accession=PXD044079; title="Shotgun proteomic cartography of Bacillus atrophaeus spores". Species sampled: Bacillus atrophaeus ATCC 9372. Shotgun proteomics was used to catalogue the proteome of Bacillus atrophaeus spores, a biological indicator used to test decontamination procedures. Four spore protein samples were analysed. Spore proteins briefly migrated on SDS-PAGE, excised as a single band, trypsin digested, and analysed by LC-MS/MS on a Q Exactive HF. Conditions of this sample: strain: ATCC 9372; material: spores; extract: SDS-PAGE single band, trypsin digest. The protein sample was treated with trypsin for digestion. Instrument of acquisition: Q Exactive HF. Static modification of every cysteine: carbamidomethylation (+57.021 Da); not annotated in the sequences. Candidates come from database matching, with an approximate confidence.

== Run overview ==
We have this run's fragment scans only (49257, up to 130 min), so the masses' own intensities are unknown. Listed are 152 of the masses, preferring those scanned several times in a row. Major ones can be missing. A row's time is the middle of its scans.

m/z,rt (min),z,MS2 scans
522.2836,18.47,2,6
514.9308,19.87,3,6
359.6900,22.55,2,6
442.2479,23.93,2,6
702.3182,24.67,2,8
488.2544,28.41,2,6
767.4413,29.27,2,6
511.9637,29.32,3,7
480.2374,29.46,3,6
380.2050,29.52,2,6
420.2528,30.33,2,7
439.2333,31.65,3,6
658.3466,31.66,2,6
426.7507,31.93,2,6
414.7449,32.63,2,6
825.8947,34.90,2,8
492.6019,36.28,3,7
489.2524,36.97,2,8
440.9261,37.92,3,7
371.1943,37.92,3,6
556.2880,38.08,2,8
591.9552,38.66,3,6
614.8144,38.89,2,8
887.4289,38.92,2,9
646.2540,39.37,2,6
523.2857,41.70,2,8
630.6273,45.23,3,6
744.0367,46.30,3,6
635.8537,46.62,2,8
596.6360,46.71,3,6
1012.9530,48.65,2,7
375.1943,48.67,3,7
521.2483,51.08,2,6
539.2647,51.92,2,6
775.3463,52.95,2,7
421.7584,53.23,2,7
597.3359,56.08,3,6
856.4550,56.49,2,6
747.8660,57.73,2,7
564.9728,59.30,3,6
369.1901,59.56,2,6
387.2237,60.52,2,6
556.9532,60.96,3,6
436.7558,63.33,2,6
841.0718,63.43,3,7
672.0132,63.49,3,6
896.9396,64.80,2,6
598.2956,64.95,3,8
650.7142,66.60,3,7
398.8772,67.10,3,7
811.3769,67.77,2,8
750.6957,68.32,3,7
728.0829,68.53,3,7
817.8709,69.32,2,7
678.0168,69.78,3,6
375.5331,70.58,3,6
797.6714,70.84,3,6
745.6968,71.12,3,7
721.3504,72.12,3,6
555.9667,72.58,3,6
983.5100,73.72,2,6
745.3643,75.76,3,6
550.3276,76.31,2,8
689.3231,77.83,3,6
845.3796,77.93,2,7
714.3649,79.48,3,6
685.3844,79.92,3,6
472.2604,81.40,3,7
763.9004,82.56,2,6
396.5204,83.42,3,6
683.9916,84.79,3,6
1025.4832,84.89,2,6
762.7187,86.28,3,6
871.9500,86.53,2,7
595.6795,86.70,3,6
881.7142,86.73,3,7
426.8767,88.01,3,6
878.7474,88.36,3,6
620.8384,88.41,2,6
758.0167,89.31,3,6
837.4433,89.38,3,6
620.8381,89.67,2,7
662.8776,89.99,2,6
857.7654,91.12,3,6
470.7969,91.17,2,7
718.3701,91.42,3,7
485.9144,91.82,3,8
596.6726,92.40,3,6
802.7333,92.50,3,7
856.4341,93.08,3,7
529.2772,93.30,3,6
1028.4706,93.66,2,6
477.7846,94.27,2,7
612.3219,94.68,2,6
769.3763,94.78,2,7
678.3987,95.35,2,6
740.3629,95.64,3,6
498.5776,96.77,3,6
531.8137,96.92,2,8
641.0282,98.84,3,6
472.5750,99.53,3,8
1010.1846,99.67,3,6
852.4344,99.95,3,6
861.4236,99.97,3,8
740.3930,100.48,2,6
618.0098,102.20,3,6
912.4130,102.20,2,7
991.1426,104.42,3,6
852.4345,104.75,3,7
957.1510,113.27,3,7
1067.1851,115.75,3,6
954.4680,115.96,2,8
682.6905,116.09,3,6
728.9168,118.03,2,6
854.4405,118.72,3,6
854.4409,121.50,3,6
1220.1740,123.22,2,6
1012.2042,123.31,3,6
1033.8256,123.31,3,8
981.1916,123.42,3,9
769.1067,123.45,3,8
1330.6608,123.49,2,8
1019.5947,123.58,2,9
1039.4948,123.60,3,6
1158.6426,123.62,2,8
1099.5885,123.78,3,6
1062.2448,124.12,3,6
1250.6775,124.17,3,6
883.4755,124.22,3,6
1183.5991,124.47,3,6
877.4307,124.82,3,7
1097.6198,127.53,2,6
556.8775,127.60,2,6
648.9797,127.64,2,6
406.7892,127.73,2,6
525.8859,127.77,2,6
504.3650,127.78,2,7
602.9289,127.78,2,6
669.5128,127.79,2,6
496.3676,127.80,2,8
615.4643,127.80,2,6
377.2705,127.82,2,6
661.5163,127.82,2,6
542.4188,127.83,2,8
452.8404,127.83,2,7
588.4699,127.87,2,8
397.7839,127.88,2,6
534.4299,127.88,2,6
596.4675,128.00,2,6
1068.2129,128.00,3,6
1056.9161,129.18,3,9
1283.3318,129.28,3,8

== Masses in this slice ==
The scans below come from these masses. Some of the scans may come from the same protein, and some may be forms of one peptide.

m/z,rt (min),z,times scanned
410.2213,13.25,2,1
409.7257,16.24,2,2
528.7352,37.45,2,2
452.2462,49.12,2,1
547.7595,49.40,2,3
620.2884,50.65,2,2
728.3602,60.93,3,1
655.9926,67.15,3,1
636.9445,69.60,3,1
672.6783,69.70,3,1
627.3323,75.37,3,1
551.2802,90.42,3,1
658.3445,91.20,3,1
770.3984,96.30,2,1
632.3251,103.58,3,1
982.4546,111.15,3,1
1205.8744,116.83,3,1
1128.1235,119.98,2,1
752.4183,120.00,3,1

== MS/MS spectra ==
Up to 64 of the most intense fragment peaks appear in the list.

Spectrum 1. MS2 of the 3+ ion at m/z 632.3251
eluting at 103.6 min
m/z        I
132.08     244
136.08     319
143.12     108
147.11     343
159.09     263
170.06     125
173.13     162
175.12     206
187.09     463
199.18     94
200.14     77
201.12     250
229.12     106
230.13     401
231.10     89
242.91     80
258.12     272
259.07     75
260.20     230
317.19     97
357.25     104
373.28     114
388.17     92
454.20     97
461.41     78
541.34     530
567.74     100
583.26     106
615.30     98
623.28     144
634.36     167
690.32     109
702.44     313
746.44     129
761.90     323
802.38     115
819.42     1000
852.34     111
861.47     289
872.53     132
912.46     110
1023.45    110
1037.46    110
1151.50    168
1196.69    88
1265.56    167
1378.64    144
Plausible peptides:
1. AWDNRYGCGLSIELLK, probability 90%
Ions assigned: 147.11 -> y1+ | 260.20 -> y2+ | 373.28 -> y3+ | 702.44 -> y6+ | 872.53 -> y8+ | 761.90 -> y13++ | 819.42 -> y14++ | 912.46 -> y15++ | 258.12 -> b2+ | 230.13 -> a2+ | 173.13 -> LS-CO internal | 201.12 -> LS internal | 388.17 -> GCGL internal | 136.08 -> immonium Y | 159.09 -> immonium W

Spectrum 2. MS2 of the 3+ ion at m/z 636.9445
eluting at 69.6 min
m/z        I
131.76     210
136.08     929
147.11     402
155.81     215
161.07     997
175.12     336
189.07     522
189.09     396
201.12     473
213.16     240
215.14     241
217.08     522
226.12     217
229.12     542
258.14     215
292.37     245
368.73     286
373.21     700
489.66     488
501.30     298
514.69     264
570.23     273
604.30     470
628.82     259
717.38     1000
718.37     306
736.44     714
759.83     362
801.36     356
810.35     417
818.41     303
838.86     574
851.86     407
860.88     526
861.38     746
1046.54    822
Plausible peptides: no reliable match

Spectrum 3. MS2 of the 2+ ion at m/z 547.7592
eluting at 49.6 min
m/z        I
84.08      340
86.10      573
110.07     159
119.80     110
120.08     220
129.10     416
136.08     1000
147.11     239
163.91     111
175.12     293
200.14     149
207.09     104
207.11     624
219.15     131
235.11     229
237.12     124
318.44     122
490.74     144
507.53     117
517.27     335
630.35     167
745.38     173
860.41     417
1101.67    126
Plausible peptides:
1. YADDIVQDR, probability 99%
Ions assigned: 175.12 -> y1+ | 517.27 -> y4+ | 630.35 -> y5+ | 745.38 -> y6+ | 860.41 -> y7+ | 235.11 -> b2+ | 207.11 -> a2+ | 86.10 -> immonium L/I | 136.08 -> immonium Y

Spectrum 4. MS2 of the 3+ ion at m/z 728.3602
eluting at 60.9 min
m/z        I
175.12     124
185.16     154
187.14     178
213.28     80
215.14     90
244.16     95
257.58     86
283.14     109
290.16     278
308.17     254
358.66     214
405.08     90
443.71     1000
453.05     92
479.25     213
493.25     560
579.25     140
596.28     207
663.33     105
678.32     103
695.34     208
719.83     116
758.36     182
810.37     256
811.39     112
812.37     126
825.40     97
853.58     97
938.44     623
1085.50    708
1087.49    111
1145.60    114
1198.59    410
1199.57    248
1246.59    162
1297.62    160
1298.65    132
Plausible peptides:
1. GIHPESHQVIFQDVNSGYR, probability 99%
Ions assigned: 175.12 -> y1+ | 596.28 -> y5+ | 695.34 -> y6+ | 810.37 -> y7+ | 938.44 -> y8+ | 1085.50 -> y9+ | 1198.59 -> y10+ | 825.40 -> y14++ | 308.17 -> b3+ | 758.36 -> b7+ | 443.71 -> b8++ | 493.25 -> b9++ | 579.25 -> y5-NH3+ | 678.32 -> y6-NH3+ | 290.16 -> b3-H2O+

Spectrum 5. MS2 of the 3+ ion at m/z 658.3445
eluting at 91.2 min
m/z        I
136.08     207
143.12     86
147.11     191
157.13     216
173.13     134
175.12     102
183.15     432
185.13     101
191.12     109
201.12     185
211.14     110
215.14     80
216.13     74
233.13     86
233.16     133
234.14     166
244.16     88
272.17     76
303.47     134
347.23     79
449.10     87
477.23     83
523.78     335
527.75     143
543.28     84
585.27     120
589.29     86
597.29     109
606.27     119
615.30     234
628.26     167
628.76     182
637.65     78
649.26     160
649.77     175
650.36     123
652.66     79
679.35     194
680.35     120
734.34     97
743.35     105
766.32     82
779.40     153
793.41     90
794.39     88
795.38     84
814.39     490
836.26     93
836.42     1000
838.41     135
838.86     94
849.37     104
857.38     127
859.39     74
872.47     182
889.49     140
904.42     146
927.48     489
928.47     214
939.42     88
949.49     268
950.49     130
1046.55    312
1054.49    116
Plausible peptides:
1. ALQKEDELPIGEMTALSK, probability 99%
Ions assigned: 147.11 -> y1+ | 234.14 -> y2+ | 347.23 -> y3+ | 650.36 -> y6+ | 779.40 -> y7+ | 836.42 -> y8+ | 949.49 -> y9+ | 1046.55 -> y10+ | 523.78 -> y10++ | 185.13 -> b2+ | 814.39 -> b7+ | 927.48 -> b8+ | 216.13 -> y2-H2O+ | 201.12 -> y4-NH3++ | 157.13 -> a2+ | 183.15 -> LP-CO internal | 211.14 -> LP internal

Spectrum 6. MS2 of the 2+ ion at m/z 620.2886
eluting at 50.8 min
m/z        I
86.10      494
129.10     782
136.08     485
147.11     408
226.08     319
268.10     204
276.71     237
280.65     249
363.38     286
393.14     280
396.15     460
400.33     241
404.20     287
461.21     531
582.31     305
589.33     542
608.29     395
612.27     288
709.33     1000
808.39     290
Plausible peptides:
1. ENSTVTFGPCK, probability 99%
Ions assigned: 147.11 -> y1+ | 404.20 -> y3+ | 461.21 -> y4+ | 608.29 -> y5+ | 709.33 -> y6+ | 808.39 -> y7+ | 129.10 -> y1-H2O+ | 226.08 -> b2-H2O+

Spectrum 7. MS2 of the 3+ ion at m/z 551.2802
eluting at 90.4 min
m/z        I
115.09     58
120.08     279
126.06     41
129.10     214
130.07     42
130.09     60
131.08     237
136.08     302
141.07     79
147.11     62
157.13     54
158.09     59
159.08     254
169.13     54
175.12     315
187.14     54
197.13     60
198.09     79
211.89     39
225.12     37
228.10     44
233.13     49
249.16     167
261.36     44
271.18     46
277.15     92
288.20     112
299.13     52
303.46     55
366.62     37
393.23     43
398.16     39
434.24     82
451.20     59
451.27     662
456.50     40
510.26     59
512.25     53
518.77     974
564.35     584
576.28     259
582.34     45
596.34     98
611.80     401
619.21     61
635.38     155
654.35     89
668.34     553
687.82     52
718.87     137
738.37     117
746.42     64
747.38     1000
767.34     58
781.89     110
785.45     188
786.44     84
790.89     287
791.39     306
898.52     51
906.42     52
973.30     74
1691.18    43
Plausible peptides:
1. ASGTLADLREQFGMR, probability 99%
Ions assigned: 175.12 -> y1+ | 767.34 -> y6+ | 518.77 -> y8++ | 576.28 -> y9++ | 611.80 -> y10++ | 668.34 -> y11++ | 718.87 -> y12++ | 747.38 -> y13++ | 790.89 -> y14++ | 159.08 -> b2+ | 158.09 -> y1-NH3+ | 906.42 -> y7-NH3+ | 738.37 -> y13-H2O++ | 781.89 -> y14-H2O++ | 141.07 -> b2-H2O+ | 198.09 -> b3-H2O+ | 299.13 -> b4-H2O+ | 434.24 -> b9-H2O++ | 131.08 -> a2+ | 120.08 -> immonium F | 791.39 -> y14++ M+1

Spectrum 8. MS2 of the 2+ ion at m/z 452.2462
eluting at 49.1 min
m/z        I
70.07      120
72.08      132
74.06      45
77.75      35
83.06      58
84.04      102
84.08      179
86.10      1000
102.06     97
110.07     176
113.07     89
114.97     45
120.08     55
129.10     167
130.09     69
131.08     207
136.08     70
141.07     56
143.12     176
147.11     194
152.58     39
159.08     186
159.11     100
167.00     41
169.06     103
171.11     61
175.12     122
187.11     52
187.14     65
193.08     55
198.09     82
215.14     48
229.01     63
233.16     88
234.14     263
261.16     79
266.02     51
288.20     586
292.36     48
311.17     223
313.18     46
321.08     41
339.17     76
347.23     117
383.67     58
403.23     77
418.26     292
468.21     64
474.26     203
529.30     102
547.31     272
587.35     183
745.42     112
Plausible peptides:
1. ASGTLADLR, probability 90%
Ions assigned: 175.12 -> y1+ | 288.20 -> y2+ | 403.23 -> y3+ | 474.26 -> y4+ | 587.35 -> y5+ | 745.42 -> y7+ | 159.08 -> b2+ | 141.07 -> b2-H2O+ | 198.09 -> b3-H2O+ | 131.08 -> a2+ | 74.06 -> immonium T | 86.10 -> immonium L/I

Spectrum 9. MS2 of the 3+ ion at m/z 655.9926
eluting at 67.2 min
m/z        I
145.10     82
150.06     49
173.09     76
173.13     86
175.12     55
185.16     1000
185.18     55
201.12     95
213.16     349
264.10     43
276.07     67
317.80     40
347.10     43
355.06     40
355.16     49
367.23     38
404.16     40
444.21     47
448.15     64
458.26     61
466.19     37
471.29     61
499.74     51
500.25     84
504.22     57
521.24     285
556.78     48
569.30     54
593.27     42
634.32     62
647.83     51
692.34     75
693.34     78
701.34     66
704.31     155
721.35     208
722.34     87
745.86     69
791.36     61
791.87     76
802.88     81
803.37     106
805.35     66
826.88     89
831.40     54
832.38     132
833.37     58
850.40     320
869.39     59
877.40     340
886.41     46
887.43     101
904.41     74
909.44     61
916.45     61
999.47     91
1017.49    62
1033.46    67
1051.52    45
Plausible peptides:
1. LVTACDKQTVESIKENM, probability 99%
Ions assigned: 150.06 -> y1+ | 264.10 -> y2+ | 521.24 -> y4+ | 634.32 -> y5+ | 721.35 -> y6+ | 850.40 -> y7+ | 791.36 -> y13++ | 826.88 -> y14++ | 877.40 -> y15++ | 213.16 -> b2+ | 916.45 -> b8+ | 1017.49 -> b9+ | 504.22 -> y4-NH3+ | 832.38 -> y7-H2O+ | 833.37 -> y7-NH3+ | 367.23 -> b4-H2O+ | 500.25 -> b9-H2O++ | 185.16 -> a2+ | 145.10 -> TA-CO internal | 173.09 -> TA internal | 173.13 -> VT-CO internal | 201.12 -> VT internal | 276.07 -> CD internal | 347.10 -> ACD internal | 404.16 -> CDK internal | 448.15 -> TACD internal | 458.26 -> ESIK internal | 791.87 -> y13++ M+1

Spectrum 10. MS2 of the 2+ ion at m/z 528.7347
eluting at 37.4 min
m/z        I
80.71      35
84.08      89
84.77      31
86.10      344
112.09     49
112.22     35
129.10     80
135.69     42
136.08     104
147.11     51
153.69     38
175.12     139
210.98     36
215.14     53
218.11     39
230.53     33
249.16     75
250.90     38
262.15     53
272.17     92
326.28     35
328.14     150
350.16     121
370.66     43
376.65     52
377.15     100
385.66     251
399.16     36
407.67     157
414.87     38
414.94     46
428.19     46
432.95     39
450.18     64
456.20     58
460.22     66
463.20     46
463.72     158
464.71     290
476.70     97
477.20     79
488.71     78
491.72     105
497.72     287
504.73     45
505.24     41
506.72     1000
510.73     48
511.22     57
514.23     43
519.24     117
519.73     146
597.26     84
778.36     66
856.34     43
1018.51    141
Plausible peptides: not identified

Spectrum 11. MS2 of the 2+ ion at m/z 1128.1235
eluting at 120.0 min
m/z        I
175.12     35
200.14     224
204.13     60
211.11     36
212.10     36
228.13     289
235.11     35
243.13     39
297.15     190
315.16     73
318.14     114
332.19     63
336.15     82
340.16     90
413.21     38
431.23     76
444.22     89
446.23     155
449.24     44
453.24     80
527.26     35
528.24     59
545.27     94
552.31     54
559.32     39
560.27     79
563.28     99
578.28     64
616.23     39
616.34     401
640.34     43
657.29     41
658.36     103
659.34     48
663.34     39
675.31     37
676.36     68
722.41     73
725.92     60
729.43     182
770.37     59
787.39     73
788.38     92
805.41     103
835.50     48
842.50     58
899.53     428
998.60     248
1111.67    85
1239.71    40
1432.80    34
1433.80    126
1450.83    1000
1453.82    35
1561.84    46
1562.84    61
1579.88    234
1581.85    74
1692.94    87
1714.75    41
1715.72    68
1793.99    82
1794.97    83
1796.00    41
Plausible peptides:
1. NISFTLEPNQIVGLIGLNGAGK, probability 99%
Ions assigned: 204.13 -> y2+ | 332.19 -> y4+ | 446.23 -> y5+ | 559.32 -> y6+ | 616.34 -> y7+ | 729.43 -> y8+ | 842.50 -> y9+ | 899.53 -> y10+ | 998.60 -> y11+ | 1111.67 -> y12+ | 1450.83 -> y15+ | 725.92 -> y15++ | 1579.88 -> y16+ | 1692.94 -> y17+ | 1793.99 -> y18+ | 228.13 -> b2+ | 315.16 -> b3+ | 563.28 -> b5+ | 676.36 -> b6+ | 805.41 -> b7+ | 1433.80 -> y15-NH3+ | 1561.84 -> y16-H2O+ | 1562.84 -> y16-NH3+ | 211.11 -> b2-NH3+ | 297.15 -> b3-H2O+ | 444.22 -> b4-H2O+ | 545.27 -> b5-H2O+ | 658.36 -> b6-H2O+ | 659.34 -> b6-NH3+ | 787.39 -> b7-H2O+ | 788.38 -> b7-NH3+ | 200.14 -> a2+ | 212.10 -> PN internal | 235.11 -> SF internal | 243.13 -> LE internal | 318.14 -> SFT-H2O internal | 336.15 -> SFT internal | 340.16 -> PNQ internal | 449.24 -> ISFT internal | 453.24 -> PNQI internal | 552.31 -> PNQIV internal

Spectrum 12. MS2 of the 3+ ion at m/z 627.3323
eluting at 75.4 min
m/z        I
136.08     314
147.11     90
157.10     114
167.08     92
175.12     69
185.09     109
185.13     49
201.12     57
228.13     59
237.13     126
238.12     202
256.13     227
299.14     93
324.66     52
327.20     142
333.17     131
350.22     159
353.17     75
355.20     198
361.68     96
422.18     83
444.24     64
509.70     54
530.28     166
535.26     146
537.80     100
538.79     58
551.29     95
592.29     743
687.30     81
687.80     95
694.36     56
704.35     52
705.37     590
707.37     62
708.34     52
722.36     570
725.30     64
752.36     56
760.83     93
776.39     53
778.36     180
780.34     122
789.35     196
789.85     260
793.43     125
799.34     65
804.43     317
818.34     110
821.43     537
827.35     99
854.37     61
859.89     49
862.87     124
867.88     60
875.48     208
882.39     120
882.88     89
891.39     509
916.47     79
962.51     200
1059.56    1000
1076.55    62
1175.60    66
Plausible peptides:
1. VHISNNGVPSAVIGICSR, probability 99%
Ions assigned: 175.12 -> y1+ | 422.18 -> y3+ | 535.26 -> y4+ | 592.29 -> y5+ | 705.37 -> y6+ | 804.43 -> y7+ | 875.48 -> y8+ | 962.51 -> y9+ | 1059.56 -> y10+ | 530.28 -> y10++ | 237.13 -> b2+ | 350.22 -> b3+ | 551.29 -> b5+ | 333.17 -> b6++ | 722.36 -> b7+ | 361.68 -> b7++ | 821.43 -> b8+ | 1076.55 -> b11+ | 1175.60 -> b12+ | 324.66 -> b6-NH3++ | 704.35 -> b7-H2O+ | 353.17 -> b7-NH3++ | 793.43 -> a8+ | 157.10 -> GV internal | 167.08 -> PS-H2O internal | 185.09 -> PS internal | 201.12 -> IS internal | 238.12 -> PSA-H2O internal | 256.13 -> PSA internal | 355.20 -> VPSA internal

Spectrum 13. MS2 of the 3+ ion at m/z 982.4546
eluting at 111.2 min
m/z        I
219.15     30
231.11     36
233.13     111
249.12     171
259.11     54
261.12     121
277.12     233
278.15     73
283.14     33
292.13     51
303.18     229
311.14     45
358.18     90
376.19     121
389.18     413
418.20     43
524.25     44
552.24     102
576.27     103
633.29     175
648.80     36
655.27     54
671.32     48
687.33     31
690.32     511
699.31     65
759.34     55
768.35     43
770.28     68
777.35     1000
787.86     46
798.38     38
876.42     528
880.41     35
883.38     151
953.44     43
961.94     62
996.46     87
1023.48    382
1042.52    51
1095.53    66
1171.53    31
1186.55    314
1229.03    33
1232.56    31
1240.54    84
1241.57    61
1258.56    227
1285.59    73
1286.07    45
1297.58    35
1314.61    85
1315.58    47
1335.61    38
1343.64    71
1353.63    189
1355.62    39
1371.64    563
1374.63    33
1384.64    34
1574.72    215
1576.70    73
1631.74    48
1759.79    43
Plausible peptides:
1. EFVLDTAETHDIPYQYFVSGGGTDAGR, probability 99%
Ions assigned: 303.18 -> y3+ | 418.20 -> y4+ | 576.27 -> y6+ | 633.29 -> y7+ | 690.32 -> y8+ | 777.35 -> y9+ | 389.18 -> y9++ | 876.42 -> y10+ | 1023.48 -> y11+ | 1186.55 -> y12+ | 1314.61 -> y13+ | 1574.72 -> y15+ | 787.86 -> y15++ | 1171.53 -> y22++ | 1285.59 -> y24++ | 277.12 -> b2+ | 376.19 -> b3+ | 1258.56 -> b11+ | 1371.64 -> b12+ | 880.41 -> b15++ | 961.94 -> b16++ | 759.34 -> y9-H2O+ | 1297.58 -> y13-NH3+ | 648.80 -> y13-H2O++ | 259.11 -> b2-H2O+ | 358.18 -> b3-H2O+ | 1240.54 -> b11-H2O+ | 1353.63 -> b12-H2O+ | 953.44 -> b16-NH3++ | 249.12 -> a2+ | 1343.64 -> a12+ | 233.13 -> PY-CO internal | 261.12 -> PY internal | 283.14 -> YF-CO internal | 292.13 -> YQ internal | 311.14 -> YF internal | 552.24 -> PYQY internal | 699.31 -> PYQYF internal | 798.38 -> PYQYFV internal

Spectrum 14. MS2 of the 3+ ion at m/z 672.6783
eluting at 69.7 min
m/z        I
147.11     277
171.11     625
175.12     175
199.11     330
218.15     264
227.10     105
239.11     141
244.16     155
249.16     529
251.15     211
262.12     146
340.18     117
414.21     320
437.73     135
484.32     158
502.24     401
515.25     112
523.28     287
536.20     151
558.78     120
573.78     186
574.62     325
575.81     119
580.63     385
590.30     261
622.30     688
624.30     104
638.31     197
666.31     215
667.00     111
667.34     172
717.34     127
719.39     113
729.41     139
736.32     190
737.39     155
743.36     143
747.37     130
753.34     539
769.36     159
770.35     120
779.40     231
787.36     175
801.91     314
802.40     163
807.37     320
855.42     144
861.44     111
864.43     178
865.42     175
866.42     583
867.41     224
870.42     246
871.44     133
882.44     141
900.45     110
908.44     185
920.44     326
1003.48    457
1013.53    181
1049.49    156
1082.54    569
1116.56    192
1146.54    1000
Plausible peptides:
1. YIHTNASIIHIDDYAAAK, probability 99%
Ions assigned: 147.11 -> y1+ | 218.15 -> y2+ | 523.28 -> y5+ | 638.31 -> y6+ | 753.34 -> y7+ | 866.42 -> y8+ | 1003.48 -> y9+ | 502.24 -> y9++ | 1116.56 -> y10+ | 558.78 -> y10++ | 801.91 -> y15++ | 870.42 -> y16++ | 580.63 -> y16+++ | 414.21 -> b3+ | 515.25 -> b4+ | 900.45 -> b8+ | 1013.53 -> b9+ | 575.81 -> b10++ | 747.37 -> b13++ | 864.43 -> b15++ | 736.32 -> y7-NH3+ | 861.44 -> y16-H2O++ | 769.36 -> b7-H2O+ | 770.35 -> b7-NH3+ | 882.44 -> b8-H2O+ | 855.42 -> b15-H2O++ | 249.16 -> a2+ | 667.00 -> precursor-NH3+++ | 239.11 -> HT internal | 251.15 -> IH internal | 667.34 -> precursor-NH3+++ M+1
Likely interfering peptide: TPPELAADIM[+15.9949]DR (2+), giving 175.12 -> y1+ | 199.11 -> b2+ | 807.37 -> y7+ | 920.44 -> y8+ | 1049.49 -> y9+ | 1146.54 -> y10+

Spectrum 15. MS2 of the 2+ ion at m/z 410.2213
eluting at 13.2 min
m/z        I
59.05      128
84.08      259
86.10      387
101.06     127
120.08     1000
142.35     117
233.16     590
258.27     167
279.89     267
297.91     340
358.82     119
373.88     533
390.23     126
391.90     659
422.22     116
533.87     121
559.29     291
Plausible peptides:
1. FLSHSTK, probability 60%
Ions assigned: 559.29 -> y5+ | 233.16 -> a2+ | 84.08 -> immonium K-NH3 | 86.10 -> immonium L/I | 120.08 -> immonium F

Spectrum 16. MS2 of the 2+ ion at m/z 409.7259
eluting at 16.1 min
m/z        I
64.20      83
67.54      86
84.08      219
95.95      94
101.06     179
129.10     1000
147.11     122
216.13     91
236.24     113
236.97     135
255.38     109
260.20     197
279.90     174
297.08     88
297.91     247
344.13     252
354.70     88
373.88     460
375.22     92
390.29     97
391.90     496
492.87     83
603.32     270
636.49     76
Plausible peptides:
1. SKPMDIK, probability 98%
Ions assigned: 147.11 -> y1+ | 260.20 -> y2+ | 375.22 -> y3+ | 603.32 -> y5+ | 216.13 -> b2+ | 129.10 -> y1-H2O+ | 84.08 -> immonium K-NH3

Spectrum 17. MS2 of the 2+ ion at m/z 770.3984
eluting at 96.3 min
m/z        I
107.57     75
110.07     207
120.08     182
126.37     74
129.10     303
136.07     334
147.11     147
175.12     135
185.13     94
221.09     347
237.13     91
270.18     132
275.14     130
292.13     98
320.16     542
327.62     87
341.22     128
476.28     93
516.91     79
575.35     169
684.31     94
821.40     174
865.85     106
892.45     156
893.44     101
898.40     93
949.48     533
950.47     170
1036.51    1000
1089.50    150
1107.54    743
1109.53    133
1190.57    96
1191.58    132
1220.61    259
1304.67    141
Plausible peptides:
1. YGVLASGAMDTVSLR, probability 99%
Ions assigned: 175.12 -> y1+ | 575.35 -> y5+ | 821.40 -> y7+ | 892.45 -> y8+ | 949.48 -> y9+ | 1036.51 -> y10+ | 1107.54 -> y11+ | 1220.61 -> y12+ | 221.09 -> b2+ | 320.16 -> b3+ | 185.13 -> LA internal | 270.18 -> GVL internal | 341.22 -> GVLA internal | 136.07 -> immonium Y

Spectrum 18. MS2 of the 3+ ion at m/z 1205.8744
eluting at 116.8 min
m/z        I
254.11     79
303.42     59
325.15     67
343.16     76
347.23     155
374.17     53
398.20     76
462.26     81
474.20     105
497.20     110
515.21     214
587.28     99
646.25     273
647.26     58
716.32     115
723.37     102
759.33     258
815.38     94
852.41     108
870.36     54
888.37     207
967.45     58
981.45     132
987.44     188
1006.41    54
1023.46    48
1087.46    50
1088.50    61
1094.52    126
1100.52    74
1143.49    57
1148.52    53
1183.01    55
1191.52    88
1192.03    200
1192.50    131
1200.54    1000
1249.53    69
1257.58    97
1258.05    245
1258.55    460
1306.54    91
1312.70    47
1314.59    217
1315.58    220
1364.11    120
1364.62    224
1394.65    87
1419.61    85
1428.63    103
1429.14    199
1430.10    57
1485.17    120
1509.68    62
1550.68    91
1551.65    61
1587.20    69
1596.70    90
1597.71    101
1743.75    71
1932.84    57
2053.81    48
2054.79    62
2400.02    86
Plausible peptides: no peptide assigned

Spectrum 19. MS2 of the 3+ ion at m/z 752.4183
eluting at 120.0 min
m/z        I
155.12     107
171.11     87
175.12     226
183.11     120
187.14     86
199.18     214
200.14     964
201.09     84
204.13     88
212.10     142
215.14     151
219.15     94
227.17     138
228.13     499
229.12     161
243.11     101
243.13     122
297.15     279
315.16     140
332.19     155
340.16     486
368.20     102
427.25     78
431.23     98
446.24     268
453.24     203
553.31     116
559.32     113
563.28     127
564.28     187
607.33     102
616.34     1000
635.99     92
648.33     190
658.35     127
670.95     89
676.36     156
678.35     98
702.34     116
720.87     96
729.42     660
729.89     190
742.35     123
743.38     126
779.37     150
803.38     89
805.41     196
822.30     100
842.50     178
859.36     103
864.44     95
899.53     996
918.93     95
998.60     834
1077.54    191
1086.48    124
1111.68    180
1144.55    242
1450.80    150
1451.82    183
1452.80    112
The same neutral mass as scan 11, in a different charge state and at about the same time. Shared peaks include that scan's y5+, y6+, y7+, y8+, y9+, y10+, y11+ and y12+.
Plausible peptides:
1. NISFTLEPNQIVGLIGLNGAGK, probability 99%
Ions assigned: 204.13 -> y2+ | 332.19 -> y4+ | 446.24 -> y5+ | 559.32 -> y6+ | 616.34 -> y7+ | 729.42 -> y8+ | 842.50 -> y9+ | 899.53 -> y10+ | 998.60 -> y11+ | 1111.68 -> y12+ | 228.13 -> b2+ | 315.16 -> b3+ | 563.28 -> b5+ | 676.36 -> b6+ | 805.41 -> b7+ | 1144.55 -> b10+ | 297.15 -> b3-H2O+ | 658.35 -> b6-H2O+ | 200.14 -> a2+ | 171.11 -> GL internal | 187.14 -> TL-CO internal | 199.18 -> LI-CO internal | 212.10 -> PN internal | 215.14 -> TL internal | 227.17 -> LI internal | 243.11 -> NQ internal | 243.13 -> LE internal | 340.16 -> PNQ internal | 453.24 -> PNQI internal

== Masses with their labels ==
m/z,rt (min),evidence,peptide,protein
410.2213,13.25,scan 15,FLSHSTK (uncertain),"rpmE2, if the peptide is right"
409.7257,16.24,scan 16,SKPMDIK,Glutamyl aminopeptidase (A0ABM5M0B0)
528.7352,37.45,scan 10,unknown,-
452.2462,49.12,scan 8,ASGTLADLR,ABC transporter (ATP-binding protein) (A0ABM5LUE4)
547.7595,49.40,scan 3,YADDIVQDR,Glutamyl aminopeptidase (A0ABM5M0B0)
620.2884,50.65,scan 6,ENSTVTFGPCK,Hydrolase subunit antagonist of KipI (A0ABM5M4P7)
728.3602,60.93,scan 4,GIHPESHQVIFQDVNSGYR,rpmE2
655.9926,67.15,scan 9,LVTACDKQTVESIKENM,Glutamyl aminopeptidase (A0ABM5M0B0)
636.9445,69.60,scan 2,unknown,-
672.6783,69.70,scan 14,YIHTNASIIHIDDYAAAK,Glutamyl aminopeptidase (A0ABM5M0B0)
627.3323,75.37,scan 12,VHISNNGVPSAVIGICSR,Glutamyl aminopeptidase (A0ABM5M0B0)
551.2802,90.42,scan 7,ASGTLADLREQFGMR,ABC transporter (ATP-binding protein) (A0ABM5LUE4)
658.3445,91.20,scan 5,ALQKEDELPIGEMTALSK,Hydrolase subunit antagonist of KipI (A0ABM5M4P7)
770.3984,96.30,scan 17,YGVLASGAMDTVSLR,Hydrolase subunit antagonist of KipI (A0ABM5M4P7)
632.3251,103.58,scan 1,AWDNRYGCGLSIELLK,Glutamyl aminopeptidase (A0ABM5M0B0)
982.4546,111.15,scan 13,EFVLDTAETHDIPYQYFVSGGGTDAGR,Glutamyl aminopeptidase (A0ABM5M0B0)
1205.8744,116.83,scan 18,unknown,-
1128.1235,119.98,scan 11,NISFTLEPNQIVGLIGLNGAGK,ABC transporter (ATP-binding protein) (A0ABM5LUE4)
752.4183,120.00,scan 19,NISFTLEPNQIVGLIGLNGAGK,ABC transporter (ATP-binding protein) (A0ABM5LUE4)

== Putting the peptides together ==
- Scans 1, 3, 9, 12, 13, 14 and 16: 7 peptides of Glutamyl aminopeptidase (BATR1942_12735, A0ABM5M0B0). These scans cover residues 36-44, 128-134, 178-193, 273-335 and 341-357 of its 357 residues.
- Scans 5, 6 and 17: 3 peptides of Hydrolase subunit antagonist of KipI (BATR1942_20760, A0ABM5M4P7). These scans cover residues 25-39, 99-109 and 146-163 of its 337 residues.
- Scans 7, 8, 11 and 19: 3 peptides of ABC transporter (ATP-binding protein) (BATR1942_02650, A0ABM5LUE4). These scans cover residues 21-42 and 214-228 of its 247 residues.